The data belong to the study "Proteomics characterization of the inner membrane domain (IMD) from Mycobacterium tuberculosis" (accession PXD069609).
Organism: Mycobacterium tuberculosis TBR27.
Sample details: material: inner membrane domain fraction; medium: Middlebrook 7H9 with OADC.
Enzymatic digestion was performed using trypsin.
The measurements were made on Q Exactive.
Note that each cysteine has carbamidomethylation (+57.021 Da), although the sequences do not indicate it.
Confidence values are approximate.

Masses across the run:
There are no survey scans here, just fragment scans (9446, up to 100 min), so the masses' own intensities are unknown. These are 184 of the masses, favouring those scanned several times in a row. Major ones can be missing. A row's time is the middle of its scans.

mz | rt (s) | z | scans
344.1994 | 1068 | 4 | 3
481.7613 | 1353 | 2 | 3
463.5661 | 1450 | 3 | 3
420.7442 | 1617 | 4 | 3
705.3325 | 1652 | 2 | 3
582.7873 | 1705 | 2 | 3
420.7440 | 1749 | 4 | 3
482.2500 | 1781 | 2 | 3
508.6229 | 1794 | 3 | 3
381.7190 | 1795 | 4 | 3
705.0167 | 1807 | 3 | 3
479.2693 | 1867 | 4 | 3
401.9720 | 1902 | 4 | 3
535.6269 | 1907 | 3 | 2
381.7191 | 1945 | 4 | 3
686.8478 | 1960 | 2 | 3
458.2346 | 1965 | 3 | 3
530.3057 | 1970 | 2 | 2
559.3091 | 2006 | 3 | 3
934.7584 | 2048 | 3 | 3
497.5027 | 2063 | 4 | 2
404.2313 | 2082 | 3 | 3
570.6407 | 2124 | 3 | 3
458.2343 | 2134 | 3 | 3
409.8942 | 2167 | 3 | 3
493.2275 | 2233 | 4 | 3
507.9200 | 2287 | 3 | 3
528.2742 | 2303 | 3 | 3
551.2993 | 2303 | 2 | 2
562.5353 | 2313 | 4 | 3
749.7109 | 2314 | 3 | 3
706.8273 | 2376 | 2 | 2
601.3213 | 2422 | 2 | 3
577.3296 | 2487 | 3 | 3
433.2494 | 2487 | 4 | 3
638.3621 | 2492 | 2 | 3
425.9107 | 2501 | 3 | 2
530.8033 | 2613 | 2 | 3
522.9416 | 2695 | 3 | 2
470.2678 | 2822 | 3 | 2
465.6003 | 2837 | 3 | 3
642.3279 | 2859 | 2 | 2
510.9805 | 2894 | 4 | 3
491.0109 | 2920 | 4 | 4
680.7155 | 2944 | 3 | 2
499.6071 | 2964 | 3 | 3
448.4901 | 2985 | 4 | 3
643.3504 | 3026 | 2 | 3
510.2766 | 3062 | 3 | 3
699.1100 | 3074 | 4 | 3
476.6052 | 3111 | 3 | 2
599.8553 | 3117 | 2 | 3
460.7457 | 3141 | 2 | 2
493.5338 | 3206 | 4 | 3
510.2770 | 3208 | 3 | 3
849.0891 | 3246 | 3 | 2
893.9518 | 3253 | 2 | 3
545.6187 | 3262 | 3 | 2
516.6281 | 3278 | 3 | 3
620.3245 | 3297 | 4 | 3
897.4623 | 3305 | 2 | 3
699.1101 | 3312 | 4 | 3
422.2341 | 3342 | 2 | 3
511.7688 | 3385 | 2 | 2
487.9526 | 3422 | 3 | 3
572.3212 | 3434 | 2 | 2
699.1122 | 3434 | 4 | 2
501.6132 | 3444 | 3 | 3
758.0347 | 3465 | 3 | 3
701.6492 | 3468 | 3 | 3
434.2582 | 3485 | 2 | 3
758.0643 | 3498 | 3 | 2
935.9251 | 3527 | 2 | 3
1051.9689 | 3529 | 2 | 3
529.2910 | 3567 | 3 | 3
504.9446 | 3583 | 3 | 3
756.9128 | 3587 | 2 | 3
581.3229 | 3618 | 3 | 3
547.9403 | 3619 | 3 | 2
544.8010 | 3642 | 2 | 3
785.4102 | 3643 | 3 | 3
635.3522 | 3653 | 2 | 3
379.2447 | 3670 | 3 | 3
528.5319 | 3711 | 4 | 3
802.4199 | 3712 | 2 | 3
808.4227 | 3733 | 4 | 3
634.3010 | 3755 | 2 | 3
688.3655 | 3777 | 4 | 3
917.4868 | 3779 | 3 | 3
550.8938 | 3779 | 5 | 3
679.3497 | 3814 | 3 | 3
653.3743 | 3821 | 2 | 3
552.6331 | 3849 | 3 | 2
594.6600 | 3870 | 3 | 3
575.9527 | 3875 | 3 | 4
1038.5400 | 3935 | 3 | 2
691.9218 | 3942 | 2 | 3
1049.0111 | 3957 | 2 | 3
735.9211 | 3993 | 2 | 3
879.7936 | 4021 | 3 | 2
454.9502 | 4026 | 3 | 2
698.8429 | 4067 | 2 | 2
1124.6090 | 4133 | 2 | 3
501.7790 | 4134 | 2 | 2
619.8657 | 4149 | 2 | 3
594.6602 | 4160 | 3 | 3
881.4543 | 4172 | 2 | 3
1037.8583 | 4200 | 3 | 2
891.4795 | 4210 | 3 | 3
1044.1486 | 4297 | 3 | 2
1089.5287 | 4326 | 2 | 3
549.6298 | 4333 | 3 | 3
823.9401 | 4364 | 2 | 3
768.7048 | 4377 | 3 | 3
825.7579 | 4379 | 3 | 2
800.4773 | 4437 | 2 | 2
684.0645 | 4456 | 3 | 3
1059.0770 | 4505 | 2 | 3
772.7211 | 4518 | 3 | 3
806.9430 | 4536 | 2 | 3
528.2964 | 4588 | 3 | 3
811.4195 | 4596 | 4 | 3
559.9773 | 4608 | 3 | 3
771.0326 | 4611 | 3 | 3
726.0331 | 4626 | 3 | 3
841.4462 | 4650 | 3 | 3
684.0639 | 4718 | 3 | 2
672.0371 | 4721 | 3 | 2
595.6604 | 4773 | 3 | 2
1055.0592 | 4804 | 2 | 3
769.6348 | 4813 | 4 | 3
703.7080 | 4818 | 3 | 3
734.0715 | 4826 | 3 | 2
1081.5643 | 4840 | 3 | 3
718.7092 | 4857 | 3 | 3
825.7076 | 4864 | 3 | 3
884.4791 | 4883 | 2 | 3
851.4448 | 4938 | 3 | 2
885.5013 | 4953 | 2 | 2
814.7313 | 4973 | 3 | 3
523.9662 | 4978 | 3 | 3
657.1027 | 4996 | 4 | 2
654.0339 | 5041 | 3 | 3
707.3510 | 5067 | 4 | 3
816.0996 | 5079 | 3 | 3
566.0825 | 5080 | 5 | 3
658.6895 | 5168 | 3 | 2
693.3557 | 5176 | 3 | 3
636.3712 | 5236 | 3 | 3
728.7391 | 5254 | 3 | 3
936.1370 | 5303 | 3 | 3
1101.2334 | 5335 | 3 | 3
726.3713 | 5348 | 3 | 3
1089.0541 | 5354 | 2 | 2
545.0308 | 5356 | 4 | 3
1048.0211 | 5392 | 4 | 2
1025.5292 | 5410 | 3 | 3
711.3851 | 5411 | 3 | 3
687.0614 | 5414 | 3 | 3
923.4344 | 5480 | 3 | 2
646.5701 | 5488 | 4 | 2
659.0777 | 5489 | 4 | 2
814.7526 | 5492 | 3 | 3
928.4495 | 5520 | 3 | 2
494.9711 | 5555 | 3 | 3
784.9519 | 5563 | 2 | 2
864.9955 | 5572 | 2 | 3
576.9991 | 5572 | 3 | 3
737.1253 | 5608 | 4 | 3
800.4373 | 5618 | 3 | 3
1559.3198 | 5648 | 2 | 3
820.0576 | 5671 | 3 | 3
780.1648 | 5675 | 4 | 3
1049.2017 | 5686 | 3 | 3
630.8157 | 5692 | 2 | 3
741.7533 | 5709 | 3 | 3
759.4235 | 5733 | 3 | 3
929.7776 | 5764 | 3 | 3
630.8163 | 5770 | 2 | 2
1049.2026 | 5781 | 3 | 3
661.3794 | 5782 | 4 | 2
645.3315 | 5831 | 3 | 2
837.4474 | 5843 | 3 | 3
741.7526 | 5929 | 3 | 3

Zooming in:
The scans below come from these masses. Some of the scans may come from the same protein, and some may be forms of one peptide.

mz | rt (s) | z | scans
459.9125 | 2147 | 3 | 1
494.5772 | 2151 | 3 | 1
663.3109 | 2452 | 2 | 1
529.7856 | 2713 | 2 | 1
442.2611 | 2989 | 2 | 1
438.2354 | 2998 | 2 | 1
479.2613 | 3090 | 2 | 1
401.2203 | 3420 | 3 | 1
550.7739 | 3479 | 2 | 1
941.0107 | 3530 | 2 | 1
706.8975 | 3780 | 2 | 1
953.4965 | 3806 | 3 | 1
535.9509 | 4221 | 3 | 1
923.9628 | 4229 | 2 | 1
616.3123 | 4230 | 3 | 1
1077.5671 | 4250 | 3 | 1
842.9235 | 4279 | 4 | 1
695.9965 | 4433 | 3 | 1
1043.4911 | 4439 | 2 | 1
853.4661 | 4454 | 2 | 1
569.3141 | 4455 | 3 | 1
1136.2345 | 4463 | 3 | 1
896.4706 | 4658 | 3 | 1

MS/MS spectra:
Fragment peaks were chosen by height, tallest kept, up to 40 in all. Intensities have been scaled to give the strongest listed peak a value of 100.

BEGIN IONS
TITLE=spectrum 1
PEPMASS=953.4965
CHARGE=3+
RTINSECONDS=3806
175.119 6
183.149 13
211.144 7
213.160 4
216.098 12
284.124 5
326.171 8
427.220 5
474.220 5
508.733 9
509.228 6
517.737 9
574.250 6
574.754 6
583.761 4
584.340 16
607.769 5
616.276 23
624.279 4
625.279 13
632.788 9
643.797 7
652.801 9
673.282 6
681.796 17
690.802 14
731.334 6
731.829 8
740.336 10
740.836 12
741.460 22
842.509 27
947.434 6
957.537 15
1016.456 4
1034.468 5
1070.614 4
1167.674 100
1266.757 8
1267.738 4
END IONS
Ranked matches:
1. TNPDAAAHQQQSMVLVPIDTPGVTIVR: 90%
Ion assignments: 175.119 y1; 741.460 y7; 842.509 y8; 957.537 y9; 1070.614 y10; 1167.674 y11; 584.340 y11^2; 216.098 b2; 1034.468 b10; 517.737 b10^2; 625.279 b12^2; 690.802 b13^2; 740.336 b14^2; 1016.456 b10-H2O; 508.733 b10-H2O^2; 509.228 b10-NH3^2; 616.276 b12-H2O^2; 681.796 b13-H2O^2; 731.334 b14-H2O^2; 731.829 b14-NH3^2; 183.149 internal-PI-CO; 211.144 internal-PI; 213.160 internal-VL; 284.124 internal-PDA; 326.171 internal-PID; 427.220 internal-PIDT; 740.836 b14^2 13C

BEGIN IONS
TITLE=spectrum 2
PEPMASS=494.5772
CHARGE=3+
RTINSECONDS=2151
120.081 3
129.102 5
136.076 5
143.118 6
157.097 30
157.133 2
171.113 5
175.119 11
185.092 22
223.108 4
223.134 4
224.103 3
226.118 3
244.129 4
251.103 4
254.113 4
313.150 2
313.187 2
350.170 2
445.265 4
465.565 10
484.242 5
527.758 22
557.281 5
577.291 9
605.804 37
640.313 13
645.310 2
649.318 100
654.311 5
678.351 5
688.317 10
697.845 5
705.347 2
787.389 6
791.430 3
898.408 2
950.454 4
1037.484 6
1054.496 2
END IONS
Ranked matches:
1. SPSGVSYVMENRR: 99%
Ion assignments: 175.119 y1; 445.265 y3; 223.134 y3^2; 705.347 y5; 484.242 y7^2; 1054.496 y8; 527.758 y8^2; 577.291 y9^2; 605.804 y10^2; 649.318 y11^2; 697.845 y12^2; 465.565 y12^3; 185.092 b2; 654.311 b12^2; 557.281 y4-NH3; 688.317 y5-NH3; 787.389 y6-NH3; 950.454 y7-NH3; 640.313 y11-H2O^2; 254.113 b3-H2O; 157.097 a2; 244.129 a3; 223.108 internal-SY-CO; 251.103 internal-SY; 350.170 internal-VSY; 136.076 immonium Y

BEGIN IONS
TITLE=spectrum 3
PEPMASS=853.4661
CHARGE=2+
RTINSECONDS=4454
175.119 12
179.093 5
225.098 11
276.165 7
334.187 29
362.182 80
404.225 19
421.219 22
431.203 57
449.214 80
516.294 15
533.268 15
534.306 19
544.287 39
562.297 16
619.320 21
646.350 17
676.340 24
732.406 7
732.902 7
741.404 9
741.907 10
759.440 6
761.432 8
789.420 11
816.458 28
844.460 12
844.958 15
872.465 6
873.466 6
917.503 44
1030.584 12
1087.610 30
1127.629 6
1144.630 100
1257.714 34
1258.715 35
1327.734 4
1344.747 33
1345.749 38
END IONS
Ranked matches:
1. (pyro)-QLHSLGGLTGLLEQTR: 99%
Ion assignments: 175.119 y1; 276.165 y2; 404.225 y3; 533.268 y4; 646.350 y5; 759.440 y6; 816.458 y7; 917.503 y8; 1030.584 y9; 1087.610 y10; 1144.630 y11; 1257.714 y12; 1344.747 y13; 741.404 y14^2; 362.182 b3; 449.214 b4; 562.297 b5; 619.320 b6; 676.340 b7; 789.420 b8; 732.406 y14-H2O^2; 431.203 b4-H2O; 544.287 b5-H2O; 872.465 b9-H2O; 334.187 a3; 421.219 a4; 534.306 a5; 761.432 a8; 844.460 precursor-H2O^2; 844.958 precursor-NH3^2; 225.098 internal-HS; 732.902 y14-H2O^2 13C; 741.907 y14^2 13C; 873.466 b9-H2O 13C; 1258.715 y12 13C; 1345.749 y13 13C

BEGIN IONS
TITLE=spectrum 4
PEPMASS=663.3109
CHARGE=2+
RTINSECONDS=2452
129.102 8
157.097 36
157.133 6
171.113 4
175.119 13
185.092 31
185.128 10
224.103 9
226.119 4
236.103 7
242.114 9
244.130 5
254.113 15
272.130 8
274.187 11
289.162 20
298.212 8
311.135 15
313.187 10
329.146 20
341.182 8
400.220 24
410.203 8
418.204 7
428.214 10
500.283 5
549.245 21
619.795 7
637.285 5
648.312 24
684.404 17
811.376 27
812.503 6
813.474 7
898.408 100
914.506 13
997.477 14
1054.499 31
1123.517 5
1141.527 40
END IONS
Against scan 2, the neutral mass is about 156.10 Da lighter. Shared peaks include scan 2's b2 and y1. Moved by the same mass, divided by the ion's charge: scan 2's y3 to 289.162 (y2 here), y5 to 549.245 (y4 here), y8 to 898.408 (y7 here), y12^2 to 619.795 (y11^2 here).
Ranked matches:
1. SPSGVSYVMENR: 99%
Ion assignments: 175.119 y1; 289.162 y2; 418.204 y3; 549.245 y4; 648.312 y5; 811.376 y6; 898.408 y7; 997.477 y8; 1054.499 y9; 1141.527 y10; 619.795 y11^2; 185.092 b2; 329.146 b4; 428.214 b5; 1123.517 y10-H2O; 254.113 b3-H2O; 311.135 b4-H2O; 410.203 b5-H2O; 157.097 a2; 244.130 a3; 400.220 a5; 224.103 internal-PSG-H2O; 242.114 internal-PSG; 341.182 internal-PSGV

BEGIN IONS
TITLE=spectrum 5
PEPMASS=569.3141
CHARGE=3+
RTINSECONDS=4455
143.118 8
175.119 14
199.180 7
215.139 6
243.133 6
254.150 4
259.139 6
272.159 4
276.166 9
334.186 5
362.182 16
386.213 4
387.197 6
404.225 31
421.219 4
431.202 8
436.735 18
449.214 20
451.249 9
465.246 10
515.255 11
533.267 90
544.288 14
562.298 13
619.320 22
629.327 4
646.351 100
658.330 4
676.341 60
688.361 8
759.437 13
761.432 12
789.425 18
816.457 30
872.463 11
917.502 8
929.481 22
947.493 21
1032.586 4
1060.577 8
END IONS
Same neutral mass as scan 3, in a different charge state and at about the same time. The peaks in common include scan 3's y1, y2, y3, y4, y5, y6, y7 and y8.
Ranked matches:
1. (pyro)-QLHSLGGLTGLLEQTR: 99%
Ion assignments: 175.119 y1; 276.166 y2; 404.225 y3; 533.267 y4; 646.351 y5; 759.437 y6; 816.457 y7; 917.502 y8; 362.182 b3; 449.214 b4; 562.298 b5; 619.320 b6; 676.341 b7; 789.425 b8; 947.493 b10; 1060.577 b11; 259.139 y2-NH3; 386.213 y3-H2O; 387.197 y3-NH3; 515.255 y4-H2O; 629.327 y5-NH3; 431.202 b4-H2O; 658.330 b7-H2O; 872.463 b9-H2O; 436.735 b9-H2O^2; 929.481 b10-H2O; 465.246 b10-H2O^2; 334.186 a3; 421.219 a4; 761.432 a8; 1032.586 a11; 215.139 internal-LT; 243.133 internal-LE; 254.150 internal-GLT-H2O; 272.159 internal-GLT

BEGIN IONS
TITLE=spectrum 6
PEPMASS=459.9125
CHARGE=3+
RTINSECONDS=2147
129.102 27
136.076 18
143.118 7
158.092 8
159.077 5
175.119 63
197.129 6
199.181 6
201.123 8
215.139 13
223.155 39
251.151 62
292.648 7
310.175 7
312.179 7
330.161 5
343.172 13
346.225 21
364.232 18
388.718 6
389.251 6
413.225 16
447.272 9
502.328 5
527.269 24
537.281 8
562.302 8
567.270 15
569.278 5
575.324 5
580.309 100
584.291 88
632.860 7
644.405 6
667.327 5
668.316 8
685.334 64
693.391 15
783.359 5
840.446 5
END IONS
Ranked matches:
1. HLLTDITGNTHR: 99%
Ion assignments: 175.119 y1; 312.179 y2; 413.225 y3; 527.269 y4; 584.291 y5; 292.648 y5^2; 685.334 y6; 343.172 y6^2; 251.151 b2; 364.232 b3; 580.309 b5; 693.391 b6; 158.092 y1-NH3; 667.327 y6-H2O; 668.316 y6-NH3; 346.225 b3-H2O; 447.272 b4-H2O; 562.302 b5-H2O; 388.718 b7-H2O^2; 223.155 a2; 159.077 internal-TG; 197.129 internal-LT-H2O; 215.139 internal-LT; 330.161 internal-LTD

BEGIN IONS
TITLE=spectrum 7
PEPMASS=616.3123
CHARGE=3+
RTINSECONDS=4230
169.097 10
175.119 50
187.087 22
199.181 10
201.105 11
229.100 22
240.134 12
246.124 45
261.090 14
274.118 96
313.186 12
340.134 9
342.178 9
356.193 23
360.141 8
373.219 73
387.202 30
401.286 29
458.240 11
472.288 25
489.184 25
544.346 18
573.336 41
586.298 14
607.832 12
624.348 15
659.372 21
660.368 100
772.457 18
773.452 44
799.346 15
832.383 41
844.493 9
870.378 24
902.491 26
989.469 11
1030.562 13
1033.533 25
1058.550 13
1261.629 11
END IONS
Ranked matches:
1. SWIAQPMMELSTVPTR: 99%
Ion assignments: 175.119 y1; 373.219 y3; 472.288 y4; 573.336 y5; 660.368 y6; 773.452 y7; 902.491 y8; 1033.533 y9; 1261.629 y11; 274.118 b2; 387.202 b3; 458.240 b4; 586.298 b5; 356.193 y3-NH3; 246.124 a2; 201.105 internal-PM-CO; 229.100 internal-PM; 261.090 internal-ME; 313.186 internal-IAQ; 360.141 internal-PMM; 489.184 internal-PMME

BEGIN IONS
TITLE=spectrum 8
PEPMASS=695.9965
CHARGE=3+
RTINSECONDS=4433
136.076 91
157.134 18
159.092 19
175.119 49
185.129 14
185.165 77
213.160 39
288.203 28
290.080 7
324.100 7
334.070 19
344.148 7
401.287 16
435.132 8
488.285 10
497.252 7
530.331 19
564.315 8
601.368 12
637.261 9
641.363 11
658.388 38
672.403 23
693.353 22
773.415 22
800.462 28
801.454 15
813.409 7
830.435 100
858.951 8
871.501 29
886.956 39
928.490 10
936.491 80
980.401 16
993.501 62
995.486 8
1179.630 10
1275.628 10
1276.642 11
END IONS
Ranked matches:
1. ALECYLDDIYGDQEILR: 99%
Ion assignments: 175.119 y1; 288.203 y2; 401.287 y3; 530.331 y4; 658.388 y5; 773.415 y6; 830.435 y7; 993.501 y8; 497.252 y8^2; 185.129 b2; 637.261 b5; 980.401 b8; 641.363 y5-NH3; 813.409 y7-NH3; 157.134 a2; 290.080 internal-EC; 324.100 internal-CY; 344.148 internal-LDD; 136.076 immonium Y

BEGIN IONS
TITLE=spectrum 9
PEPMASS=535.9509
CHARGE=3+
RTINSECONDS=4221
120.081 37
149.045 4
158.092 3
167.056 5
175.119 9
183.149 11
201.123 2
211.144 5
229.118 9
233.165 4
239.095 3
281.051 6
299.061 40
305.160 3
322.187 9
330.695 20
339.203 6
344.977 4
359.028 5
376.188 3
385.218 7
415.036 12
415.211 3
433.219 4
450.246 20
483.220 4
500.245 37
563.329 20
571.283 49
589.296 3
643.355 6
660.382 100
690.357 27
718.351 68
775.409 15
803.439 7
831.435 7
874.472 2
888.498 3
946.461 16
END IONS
Ranked matches:
1. RIDDAFLDPLQFR: 99%
Ion assignments: 175.119 y1; 322.187 y2; 450.246 y3; 563.329 y4; 660.382 y5; 330.695 y5^2; 775.409 y6; 888.498 y7; 385.218 b3; 500.245 b4; 571.283 b5; 718.351 b6; 831.435 b7; 946.461 b8; 158.092 y1-NH3; 305.160 y2-NH3; 433.219 y3-NH3; 643.355 y5-NH3; 483.220 b4-NH3; 690.357 a6; 803.439 a7; 183.149 internal-PL-CO; 201.123 internal-ID-CO; 211.144 internal-PL; 229.118 internal-ID; 339.203 internal-PLQ; 376.188 internal-FLD; 120.081 immonium F

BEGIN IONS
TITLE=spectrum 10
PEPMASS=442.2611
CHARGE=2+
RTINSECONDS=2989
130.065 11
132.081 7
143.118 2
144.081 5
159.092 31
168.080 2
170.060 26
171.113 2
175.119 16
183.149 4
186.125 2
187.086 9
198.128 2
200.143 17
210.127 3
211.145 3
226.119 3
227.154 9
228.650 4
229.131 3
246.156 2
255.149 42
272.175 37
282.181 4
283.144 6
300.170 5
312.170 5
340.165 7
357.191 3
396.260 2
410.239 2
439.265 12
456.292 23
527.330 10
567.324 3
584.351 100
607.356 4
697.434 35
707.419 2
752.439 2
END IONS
Ranked matches:
1. WLGAPLAR: 99%
Ion assignments: 175.119 y1; 246.156 y2; 456.292 y4; 228.650 y4^2; 527.330 y5; 584.351 y6; 697.434 y7; 300.170 b2; 357.191 b3; 229.131 y2-NH3; 439.265 y4-NH3; 567.324 y6-NH3; 272.175 a2; 143.118 internal-LG-CO; 171.113 internal-LG; 183.149 internal-PL-CO; 211.145 internal-PL; 226.119 internal-GAP; 282.181 internal-APL; 159.092 immonium W

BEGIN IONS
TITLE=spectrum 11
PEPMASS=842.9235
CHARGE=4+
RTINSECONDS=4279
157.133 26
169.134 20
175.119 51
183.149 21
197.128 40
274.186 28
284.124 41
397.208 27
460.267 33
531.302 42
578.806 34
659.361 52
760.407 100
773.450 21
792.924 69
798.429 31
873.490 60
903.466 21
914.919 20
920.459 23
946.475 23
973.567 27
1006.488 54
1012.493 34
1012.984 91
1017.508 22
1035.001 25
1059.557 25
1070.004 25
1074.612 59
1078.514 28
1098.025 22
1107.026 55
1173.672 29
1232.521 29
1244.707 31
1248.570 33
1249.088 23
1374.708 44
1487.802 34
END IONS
Ranked matches:
1. ALADDLRPYLRPVDEDGDGSGPGELTQAWVR: 90%
Ion assignments: 175.119 y1; 274.186 y2; 460.267 y3; 531.302 y4; 659.361 y5; 760.407 y6; 873.490 y7; 1059.557 y9; 578.806 y10^2; 798.429 b14^2; 920.459 b16^2; 1006.488 b18^2; 1035.001 b19^2; 1078.514 b20^2; 1107.026 b21^2; 1070.004 b20-NH3^2; 1098.025 b21-H2O^2; 157.133 a2; 169.134 internal-PV-CO; 197.128 internal-PV; 284.124 internal-PGE; 397.208 internal-PGEL

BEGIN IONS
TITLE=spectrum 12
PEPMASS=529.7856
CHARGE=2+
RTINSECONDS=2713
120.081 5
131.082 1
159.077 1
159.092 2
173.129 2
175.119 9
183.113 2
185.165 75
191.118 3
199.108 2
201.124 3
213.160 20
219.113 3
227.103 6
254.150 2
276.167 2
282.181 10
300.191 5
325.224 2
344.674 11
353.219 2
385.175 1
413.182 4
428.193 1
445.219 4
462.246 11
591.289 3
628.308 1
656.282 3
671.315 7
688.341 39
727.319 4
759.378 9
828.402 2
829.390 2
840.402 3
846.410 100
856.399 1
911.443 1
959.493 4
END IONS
Ranked matches:
1. VISAPEWTR: 99%
Ion assignments: 175.119 y1; 276.167 y2; 462.246 y3; 591.289 y4; 688.341 y5; 344.674 y5^2; 759.378 y6; 846.410 y7; 959.493 y8; 213.160 b2; 300.191 b3; 445.219 y3-NH3; 671.315 y5-NH3; 828.402 y7-H2O; 829.390 y7-NH3; 282.181 b3-H2O; 353.219 b4-H2O; 185.165 a2; 131.082 internal-SA-CO; 159.077 internal-SA; 173.129 internal-IS-CO; 183.113 internal-IS-H2O; 199.108 internal-PE-CO; 201.124 internal-IS; 227.103 internal-PE; 385.175 internal-SAPE; 413.182 internal-PEW; 159.092 immonium W

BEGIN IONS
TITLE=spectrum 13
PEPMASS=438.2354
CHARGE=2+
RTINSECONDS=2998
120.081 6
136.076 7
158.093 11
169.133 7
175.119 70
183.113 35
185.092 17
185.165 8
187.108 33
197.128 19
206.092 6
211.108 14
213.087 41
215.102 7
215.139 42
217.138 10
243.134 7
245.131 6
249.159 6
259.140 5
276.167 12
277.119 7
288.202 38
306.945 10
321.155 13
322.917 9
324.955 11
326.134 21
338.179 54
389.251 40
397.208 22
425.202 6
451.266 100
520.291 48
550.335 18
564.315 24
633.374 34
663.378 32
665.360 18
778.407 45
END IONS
Ranked matches:
1. (pyro)-QVDVIYR: 99%
Ion assignments: 175.119 y1; 338.179 y2; 451.266 y3; 550.335 y4; 665.360 y5; 211.108 b2; 326.134 b3; 425.202 b4; 158.093 y1-NH3; 321.155 y2-NH3; 183.113 a2; 397.208 a4; 187.108 internal-VD-CO; 215.102 internal-VD; 136.076 immonium Y

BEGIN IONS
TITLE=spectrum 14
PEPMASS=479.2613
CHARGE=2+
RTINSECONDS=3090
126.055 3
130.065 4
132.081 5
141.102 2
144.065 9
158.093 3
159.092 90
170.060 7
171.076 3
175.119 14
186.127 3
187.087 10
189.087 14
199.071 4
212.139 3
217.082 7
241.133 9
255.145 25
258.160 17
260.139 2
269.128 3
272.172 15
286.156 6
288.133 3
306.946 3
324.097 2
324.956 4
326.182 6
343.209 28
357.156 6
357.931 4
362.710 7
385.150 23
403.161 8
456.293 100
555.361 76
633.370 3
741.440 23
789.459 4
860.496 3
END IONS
Ranked matches:
1. DTWVLAPR: 99%
Ion assignments: 175.119 y1; 272.172 y2; 343.209 y3; 456.293 y4; 555.361 y5; 741.440 y6; 217.082 b2; 403.161 b3; 158.093 y1-NH3; 255.145 y2-NH3; 326.182 y3-NH3; 362.710 y6-NH3^2; 199.071 b2-H2O; 385.150 b3-H2O; 189.087 a2; 258.160 internal-WV-CO; 260.139 internal-TW-CO; 286.156 internal-WV; 288.133 internal-TW; 159.092 immonium W

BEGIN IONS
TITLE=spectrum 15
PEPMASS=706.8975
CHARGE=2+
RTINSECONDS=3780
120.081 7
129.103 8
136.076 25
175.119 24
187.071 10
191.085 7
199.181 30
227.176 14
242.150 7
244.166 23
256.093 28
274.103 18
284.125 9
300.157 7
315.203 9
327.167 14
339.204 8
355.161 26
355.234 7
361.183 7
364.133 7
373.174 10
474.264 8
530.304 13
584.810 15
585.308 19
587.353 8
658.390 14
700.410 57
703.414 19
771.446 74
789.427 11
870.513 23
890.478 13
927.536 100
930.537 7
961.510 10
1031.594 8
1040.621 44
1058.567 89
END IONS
Ranked matches:
1. ADSVLGVAGLVNAAR: 99%
Ion assignments: 175.119 y1; 530.304 y5; 700.410 y7; 771.446 y8; 870.513 y9; 927.536 y10; 1040.621 y11; 187.071 b2; 274.103 b3; 373.174 b4; 256.093 b3-H2O; 355.161 b4-H2O; 242.150 internal-AGL
Likely co-fragmented peptide: MSYTNIGFALAPK, 2+, precursor 706.87. Ions: 244.166 y2; 315.203 y3; 703.414 y7; 930.537 y9; 1031.594 y10

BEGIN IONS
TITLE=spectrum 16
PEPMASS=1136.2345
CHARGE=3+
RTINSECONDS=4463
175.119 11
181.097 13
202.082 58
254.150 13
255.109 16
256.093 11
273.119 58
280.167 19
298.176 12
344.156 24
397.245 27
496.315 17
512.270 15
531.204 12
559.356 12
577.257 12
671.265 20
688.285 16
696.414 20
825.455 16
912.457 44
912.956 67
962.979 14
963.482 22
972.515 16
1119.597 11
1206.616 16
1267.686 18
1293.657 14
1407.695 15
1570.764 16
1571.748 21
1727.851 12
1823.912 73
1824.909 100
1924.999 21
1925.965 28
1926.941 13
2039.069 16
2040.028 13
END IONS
Ranked matches:
1. NSAATNEADPTVVVLTPGVYNSAYFEHSLLAR: 90%
Ion assignments: 175.119 y1; 559.356 y5; 696.414 y6; 825.455 y7; 1206.616 y10; 1293.657 y11; 1407.695 y12; 1570.764 y13; 1823.912 y16; 912.457 y16^2; 962.979 y17^2; 202.082 b2; 273.119 b3; 344.156 b4; 688.285 b7; 255.109 b3-H2O; 256.093 b3-NH3; 671.265 b7-NH3; 254.150 internal-PGV; 280.167 internal-PTV-H2O; 298.176 internal-PTV; 397.245 internal-PTVV; 496.315 internal-PTVVV; 912.956 y16^2 13C; 963.482 y17^2 13C; 1571.748 y13 13C; 1824.909 y16 13C

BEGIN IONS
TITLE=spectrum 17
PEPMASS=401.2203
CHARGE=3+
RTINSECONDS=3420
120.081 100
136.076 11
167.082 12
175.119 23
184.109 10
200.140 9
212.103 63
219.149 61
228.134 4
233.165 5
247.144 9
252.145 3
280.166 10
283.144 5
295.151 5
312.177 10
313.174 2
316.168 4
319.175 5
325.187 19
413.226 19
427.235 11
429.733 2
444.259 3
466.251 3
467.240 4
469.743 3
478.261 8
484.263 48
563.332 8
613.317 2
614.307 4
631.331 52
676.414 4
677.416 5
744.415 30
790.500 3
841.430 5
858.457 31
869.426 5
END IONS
Ranked matches:
1. VFPNLFATHR: 99%
Ion assignments: 175.119 y1; 312.177 y2; 413.226 y3; 484.263 y4; 631.331 y5; 316.168 y5^2; 744.415 y6; 858.457 y7; 429.733 y7^2; 478.261 y8^2; 319.175 y8^3; 247.144 b2; 295.151 y2-NH3; 466.251 y4-H2O; 467.240 y4-NH3; 613.317 y5-H2O; 614.307 y5-NH3; 841.430 y7-NH3; 469.743 y8-NH3^2; 219.149 a2; 184.109 internal-PN-CO; 200.140 internal-NL-CO; 212.103 internal-PN; 228.134 internal-NL; 325.187 internal-PNL; 120.081 immonium F

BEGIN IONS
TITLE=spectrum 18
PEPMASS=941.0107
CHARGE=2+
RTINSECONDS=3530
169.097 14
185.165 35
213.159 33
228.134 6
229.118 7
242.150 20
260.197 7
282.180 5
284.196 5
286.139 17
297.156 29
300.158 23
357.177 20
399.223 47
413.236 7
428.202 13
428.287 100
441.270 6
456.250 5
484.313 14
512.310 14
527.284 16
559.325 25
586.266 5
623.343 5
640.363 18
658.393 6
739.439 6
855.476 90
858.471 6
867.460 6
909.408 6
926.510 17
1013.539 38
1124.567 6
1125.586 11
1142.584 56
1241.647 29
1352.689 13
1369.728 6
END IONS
Ranked matches:
1. LVADLQVESAPAQMPALK: 99%
Ion assignments: 260.197 y2; 428.287 y4; 559.325 y5; 855.476 y8; 926.510 y9; 1013.539 y10; 1142.584 y11; 1241.647 y12; 1369.728 y13; 213.159 b2; 284.196 b3; 399.223 b4; 512.310 b5; 640.363 b6; 739.439 b7; 1124.567 y11-H2O; 1352.689 y13-NH3; 623.343 b6-NH3; 185.165 a2; 484.313 a5; 169.097 internal-AP; 228.134 internal-QV; 229.118 internal-DL; 242.150 internal-LQ; 282.180 internal-PAL; 286.139 internal-VAD; 297.156 internal-PAQ; 300.158 internal-ADL; 357.177 internal-DLQ; 456.250 internal-DLQV

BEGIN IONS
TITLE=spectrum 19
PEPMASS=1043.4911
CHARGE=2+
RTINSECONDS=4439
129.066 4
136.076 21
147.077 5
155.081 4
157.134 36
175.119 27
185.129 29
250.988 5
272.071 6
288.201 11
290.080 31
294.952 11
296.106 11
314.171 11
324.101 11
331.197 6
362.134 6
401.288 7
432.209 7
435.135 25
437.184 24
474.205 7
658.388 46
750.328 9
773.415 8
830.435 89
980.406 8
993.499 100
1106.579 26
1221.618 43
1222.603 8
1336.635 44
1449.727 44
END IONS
Same neutral mass as scan 8, in a different charge state and at about the same time. The peaks in common include that scan's b8, y1, y2, y3, y5, y6, y7 and y8.
Ranked matches:
1. ALECYLDDIYGDQEILR: 99%
Ion assignments: 175.119 y1; 288.201 y2; 401.288 y3; 658.388 y5; 773.415 y6; 830.435 y7; 993.499 y8; 1106.579 y9; 1221.618 y10; 1336.635 y11; 1449.727 y12; 185.129 b2; 314.171 b3; 474.205 b4; 980.406 b8; 157.134 a2; 272.071 internal-EC-H2O; 290.080 internal-EC; 296.106 internal-CY-CO; 324.101 internal-CY; 437.184 internal-CYL; 136.076 immonium Y; 1222.603 y10 13C

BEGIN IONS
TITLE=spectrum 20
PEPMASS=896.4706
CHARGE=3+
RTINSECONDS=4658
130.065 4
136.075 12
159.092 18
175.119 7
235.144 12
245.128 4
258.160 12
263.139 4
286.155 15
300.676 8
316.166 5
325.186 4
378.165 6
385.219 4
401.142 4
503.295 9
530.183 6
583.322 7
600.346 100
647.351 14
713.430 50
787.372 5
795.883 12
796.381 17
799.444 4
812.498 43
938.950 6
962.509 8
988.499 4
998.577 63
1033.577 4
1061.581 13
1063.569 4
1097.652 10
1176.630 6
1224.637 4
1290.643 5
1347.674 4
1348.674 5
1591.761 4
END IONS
Ranked matches:
1. YVDLRPFAVNDGNEVWVLPGGLTR: 99%
Ion assignments: 175.119 y1; 503.295 y5; 600.346 y6; 300.676 y6^2; 713.430 y7; 812.498 y8; 998.577 y9; 1097.652 y10; 263.139 b2; 378.165 b3; 647.351 b5; 962.509 b8; 1061.581 b9; 1290.643 b11; 1347.674 b12; 795.883 b14^2; 258.160 y2-H2O; 583.322 y6-NH3; 245.128 b2-H2O; 787.372 b14-NH3^2; 235.144 a2; 1033.577 a9; 286.155 internal-VW; 316.166 internal-PFA; 325.186 internal-LPGG; 385.219 internal-DLR; 401.142 internal-NDGN; 136.075 immonium Y; 159.092 immonium W; 796.381 b14^2 13C; 1348.674 b12 13C

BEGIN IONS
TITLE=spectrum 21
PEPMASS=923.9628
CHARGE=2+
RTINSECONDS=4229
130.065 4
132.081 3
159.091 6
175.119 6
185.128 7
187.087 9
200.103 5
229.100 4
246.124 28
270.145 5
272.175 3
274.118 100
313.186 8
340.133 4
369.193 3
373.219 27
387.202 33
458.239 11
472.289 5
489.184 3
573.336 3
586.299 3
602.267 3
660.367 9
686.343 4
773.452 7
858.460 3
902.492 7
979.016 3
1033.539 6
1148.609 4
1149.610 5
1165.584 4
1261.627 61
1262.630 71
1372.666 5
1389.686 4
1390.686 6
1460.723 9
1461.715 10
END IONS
Same neutral mass as scan 7, in a different charge state and at about the same time. Recurring here: scan 7's y3, y4, y5, y6, y7, y8, y9 and y11.
Ranked matches:
1. SWIAQPMMELSTVPTR: 99%
Ion assignments: 175.119 y1; 373.219 y3; 472.289 y4; 573.336 y5; 660.367 y6; 773.452 y7; 902.492 y8; 1033.539 y9; 1261.627 y11; 1389.686 y12; 1460.723 y13; 274.118 b2; 387.202 b3; 458.239 b4; 586.299 b5; 1372.666 y12-NH3; 686.343 y12-H2O^2; 369.193 b3-H2O; 246.124 a2; 185.128 internal-IA; 200.103 internal-AQ; 229.100 internal-PM; 313.186 internal-IAQ; 489.184 internal-PMME; 602.267 internal-PMMEL; 159.091 immonium W; 1262.630 y11 13C; 1390.686 y12 13C; 1461.715 y13 13C

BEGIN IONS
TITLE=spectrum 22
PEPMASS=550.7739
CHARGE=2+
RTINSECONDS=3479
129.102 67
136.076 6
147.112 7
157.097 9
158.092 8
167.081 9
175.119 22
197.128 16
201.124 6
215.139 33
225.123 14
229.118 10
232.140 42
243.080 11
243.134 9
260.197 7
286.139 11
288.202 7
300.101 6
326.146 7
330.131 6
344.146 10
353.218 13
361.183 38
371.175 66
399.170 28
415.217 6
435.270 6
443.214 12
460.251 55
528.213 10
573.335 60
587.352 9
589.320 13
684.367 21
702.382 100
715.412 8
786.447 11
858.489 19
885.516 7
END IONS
Ranked matches:
1. (pyro)-QMGVELVEGR: 99%
Ion assignments: 175.119 y1; 232.140 y2; 361.183 y3; 460.251 y4; 573.335 y5; 702.382 y6; 243.080 b2; 300.101 b3; 399.170 b4; 528.213 b5; 158.092 y1-NH3; 684.367 y6-H2O; 371.175 a4; 129.102 internal-GV-CO; 157.097 internal-GV; 201.124 internal-VE-CO; 215.139 internal-EL-CO; 225.123 internal-EL-H2O; 229.118 internal-VE; 243.134 internal-EL; 286.139 internal-GVE

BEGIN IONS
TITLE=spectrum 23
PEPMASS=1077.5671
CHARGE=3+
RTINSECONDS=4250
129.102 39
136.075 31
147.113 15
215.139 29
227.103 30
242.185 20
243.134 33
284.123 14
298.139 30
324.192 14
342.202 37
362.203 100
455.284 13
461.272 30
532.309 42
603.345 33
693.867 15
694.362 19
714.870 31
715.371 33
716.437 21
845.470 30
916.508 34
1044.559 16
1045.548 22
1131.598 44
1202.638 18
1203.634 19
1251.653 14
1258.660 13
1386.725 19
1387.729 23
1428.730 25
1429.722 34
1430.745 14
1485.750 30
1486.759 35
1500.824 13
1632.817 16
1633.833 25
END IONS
Ranked matches:
1. ELVLKPVEGSGGYGIVFGPEASQAELAAVSQK: 99%
Ion assignments: 147.113 y1; 362.203 y3; 461.272 y4; 532.309 y5; 603.345 y6; 845.470 y8; 916.508 y9; 1044.559 y10; 1131.598 y11; 1202.638 y12; 1428.730 y14; 714.870 y14^2; 1485.750 y15; 1632.817 y16; 243.134 b2; 342.202 b3; 455.284 b4; 1386.725 b14; 693.867 b14^2; 129.102 y1-H2O; 324.192 b3-H2O; 215.139 a2; 227.103 internal-PE; 242.185 internal-LK; 284.123 internal-GPE; 298.139 internal-PEA; 136.075 immonium Y; 694.362 b14^2 13C; 715.371 y14^2 13C; 1203.634 y12 13C; 1387.729 b14 13C; 1429.722 y14 13C; 1430.745 y14 13C2; 1486.759 y15 13C; 1633.833 y16 13C

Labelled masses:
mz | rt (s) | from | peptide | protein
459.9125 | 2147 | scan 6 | HLLTDITGNTHR | Transglutaminase (A0ABD7H8V7)
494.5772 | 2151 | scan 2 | SPSGVSYVMENRR | Rv2411c
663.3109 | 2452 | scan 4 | SPSGVSYVMENR | Rv2411c
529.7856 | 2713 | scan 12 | VISAPEWTR | Rv2411c
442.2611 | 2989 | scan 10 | WLGAPLAR | Rv0048c (or a close relative)
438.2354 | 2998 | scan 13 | (pyro)-QVDVIYR | Rv2411c
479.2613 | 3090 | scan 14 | DTWVLAPR | Rv2411c
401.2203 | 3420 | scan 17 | VFPNLFATHR | Rv2411c
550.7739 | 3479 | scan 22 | (pyro)-QMGVELVEGR | Rv2411c
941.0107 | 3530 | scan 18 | LVADLQVESAPAQMPALK | Rv0048c (or a close relative)
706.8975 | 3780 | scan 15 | ADSVLGVAGLVNAAR | Rv2411c
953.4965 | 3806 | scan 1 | TNPDAAAHQQQSMVLVPIDTPGVTIVR | fadE2
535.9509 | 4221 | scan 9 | RIDDAFLDPLQFR | Rv2411c
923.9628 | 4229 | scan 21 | SWIAQPMMELSTVPTR | Rv2411c
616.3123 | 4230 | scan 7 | SWIAQPMMELSTVPTR | Rv2411c
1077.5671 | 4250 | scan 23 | ELVLKPVEGSGGYGIVFGPEASQAELAAVSQK | Rv2411c
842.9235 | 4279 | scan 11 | ALADDLRPYLRPVDEDGDGSGPGELTQAWVR | Transglutaminase (A0ABD7H8V7)
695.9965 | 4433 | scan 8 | ALECYLDDIYGDQEILR | Rv2411c
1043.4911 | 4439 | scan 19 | ALECYLDDIYGDQEILR | Rv2411c
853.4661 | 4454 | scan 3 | (pyro)-QLHSLGGLTGLLEQTR | Rv0048c (or a close relative)
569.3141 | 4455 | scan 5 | (pyro)-QLHSLGGLTGLLEQTR | Rv0048c (or a close relative)
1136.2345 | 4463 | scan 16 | NSAATNEADPTVVVLTPGVYNSAYFEHSLLAR | Rv2411c
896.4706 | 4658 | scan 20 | YVDLRPFAVNDGNEVWVLPGGLTR | Rv2411c

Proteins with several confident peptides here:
- Scans 2, 4, 7, 8, 9, 12, 13, 14, 15, 16, 17, 19, 20, 21, 22 and 23: 14 peptides of Uncharacterized protein Rv2411c (Rv2411c, P9WLA9). These scans cover residues 102-110, 121-137, 191-203, 208-217, 234-275, 294-328, 389-420, 427-442, 451-474 and 494-501 of its 551 residues.
- Scans 3, 5, 10 and 18: 3 peptides of Uncharacterized protein Rv0048c (Rv0048c, P9WM87). These scans cover residues 4-11, 64-81 and 141-156 of its 289 residues. Each could also come from a close relative.
- Scans 6 and 11: 2 peptides of Transglutaminase (DSJ38_11215, A0ABD7H8V7). These scans cover residues 139-169 and 833-844 of its 1140 residues.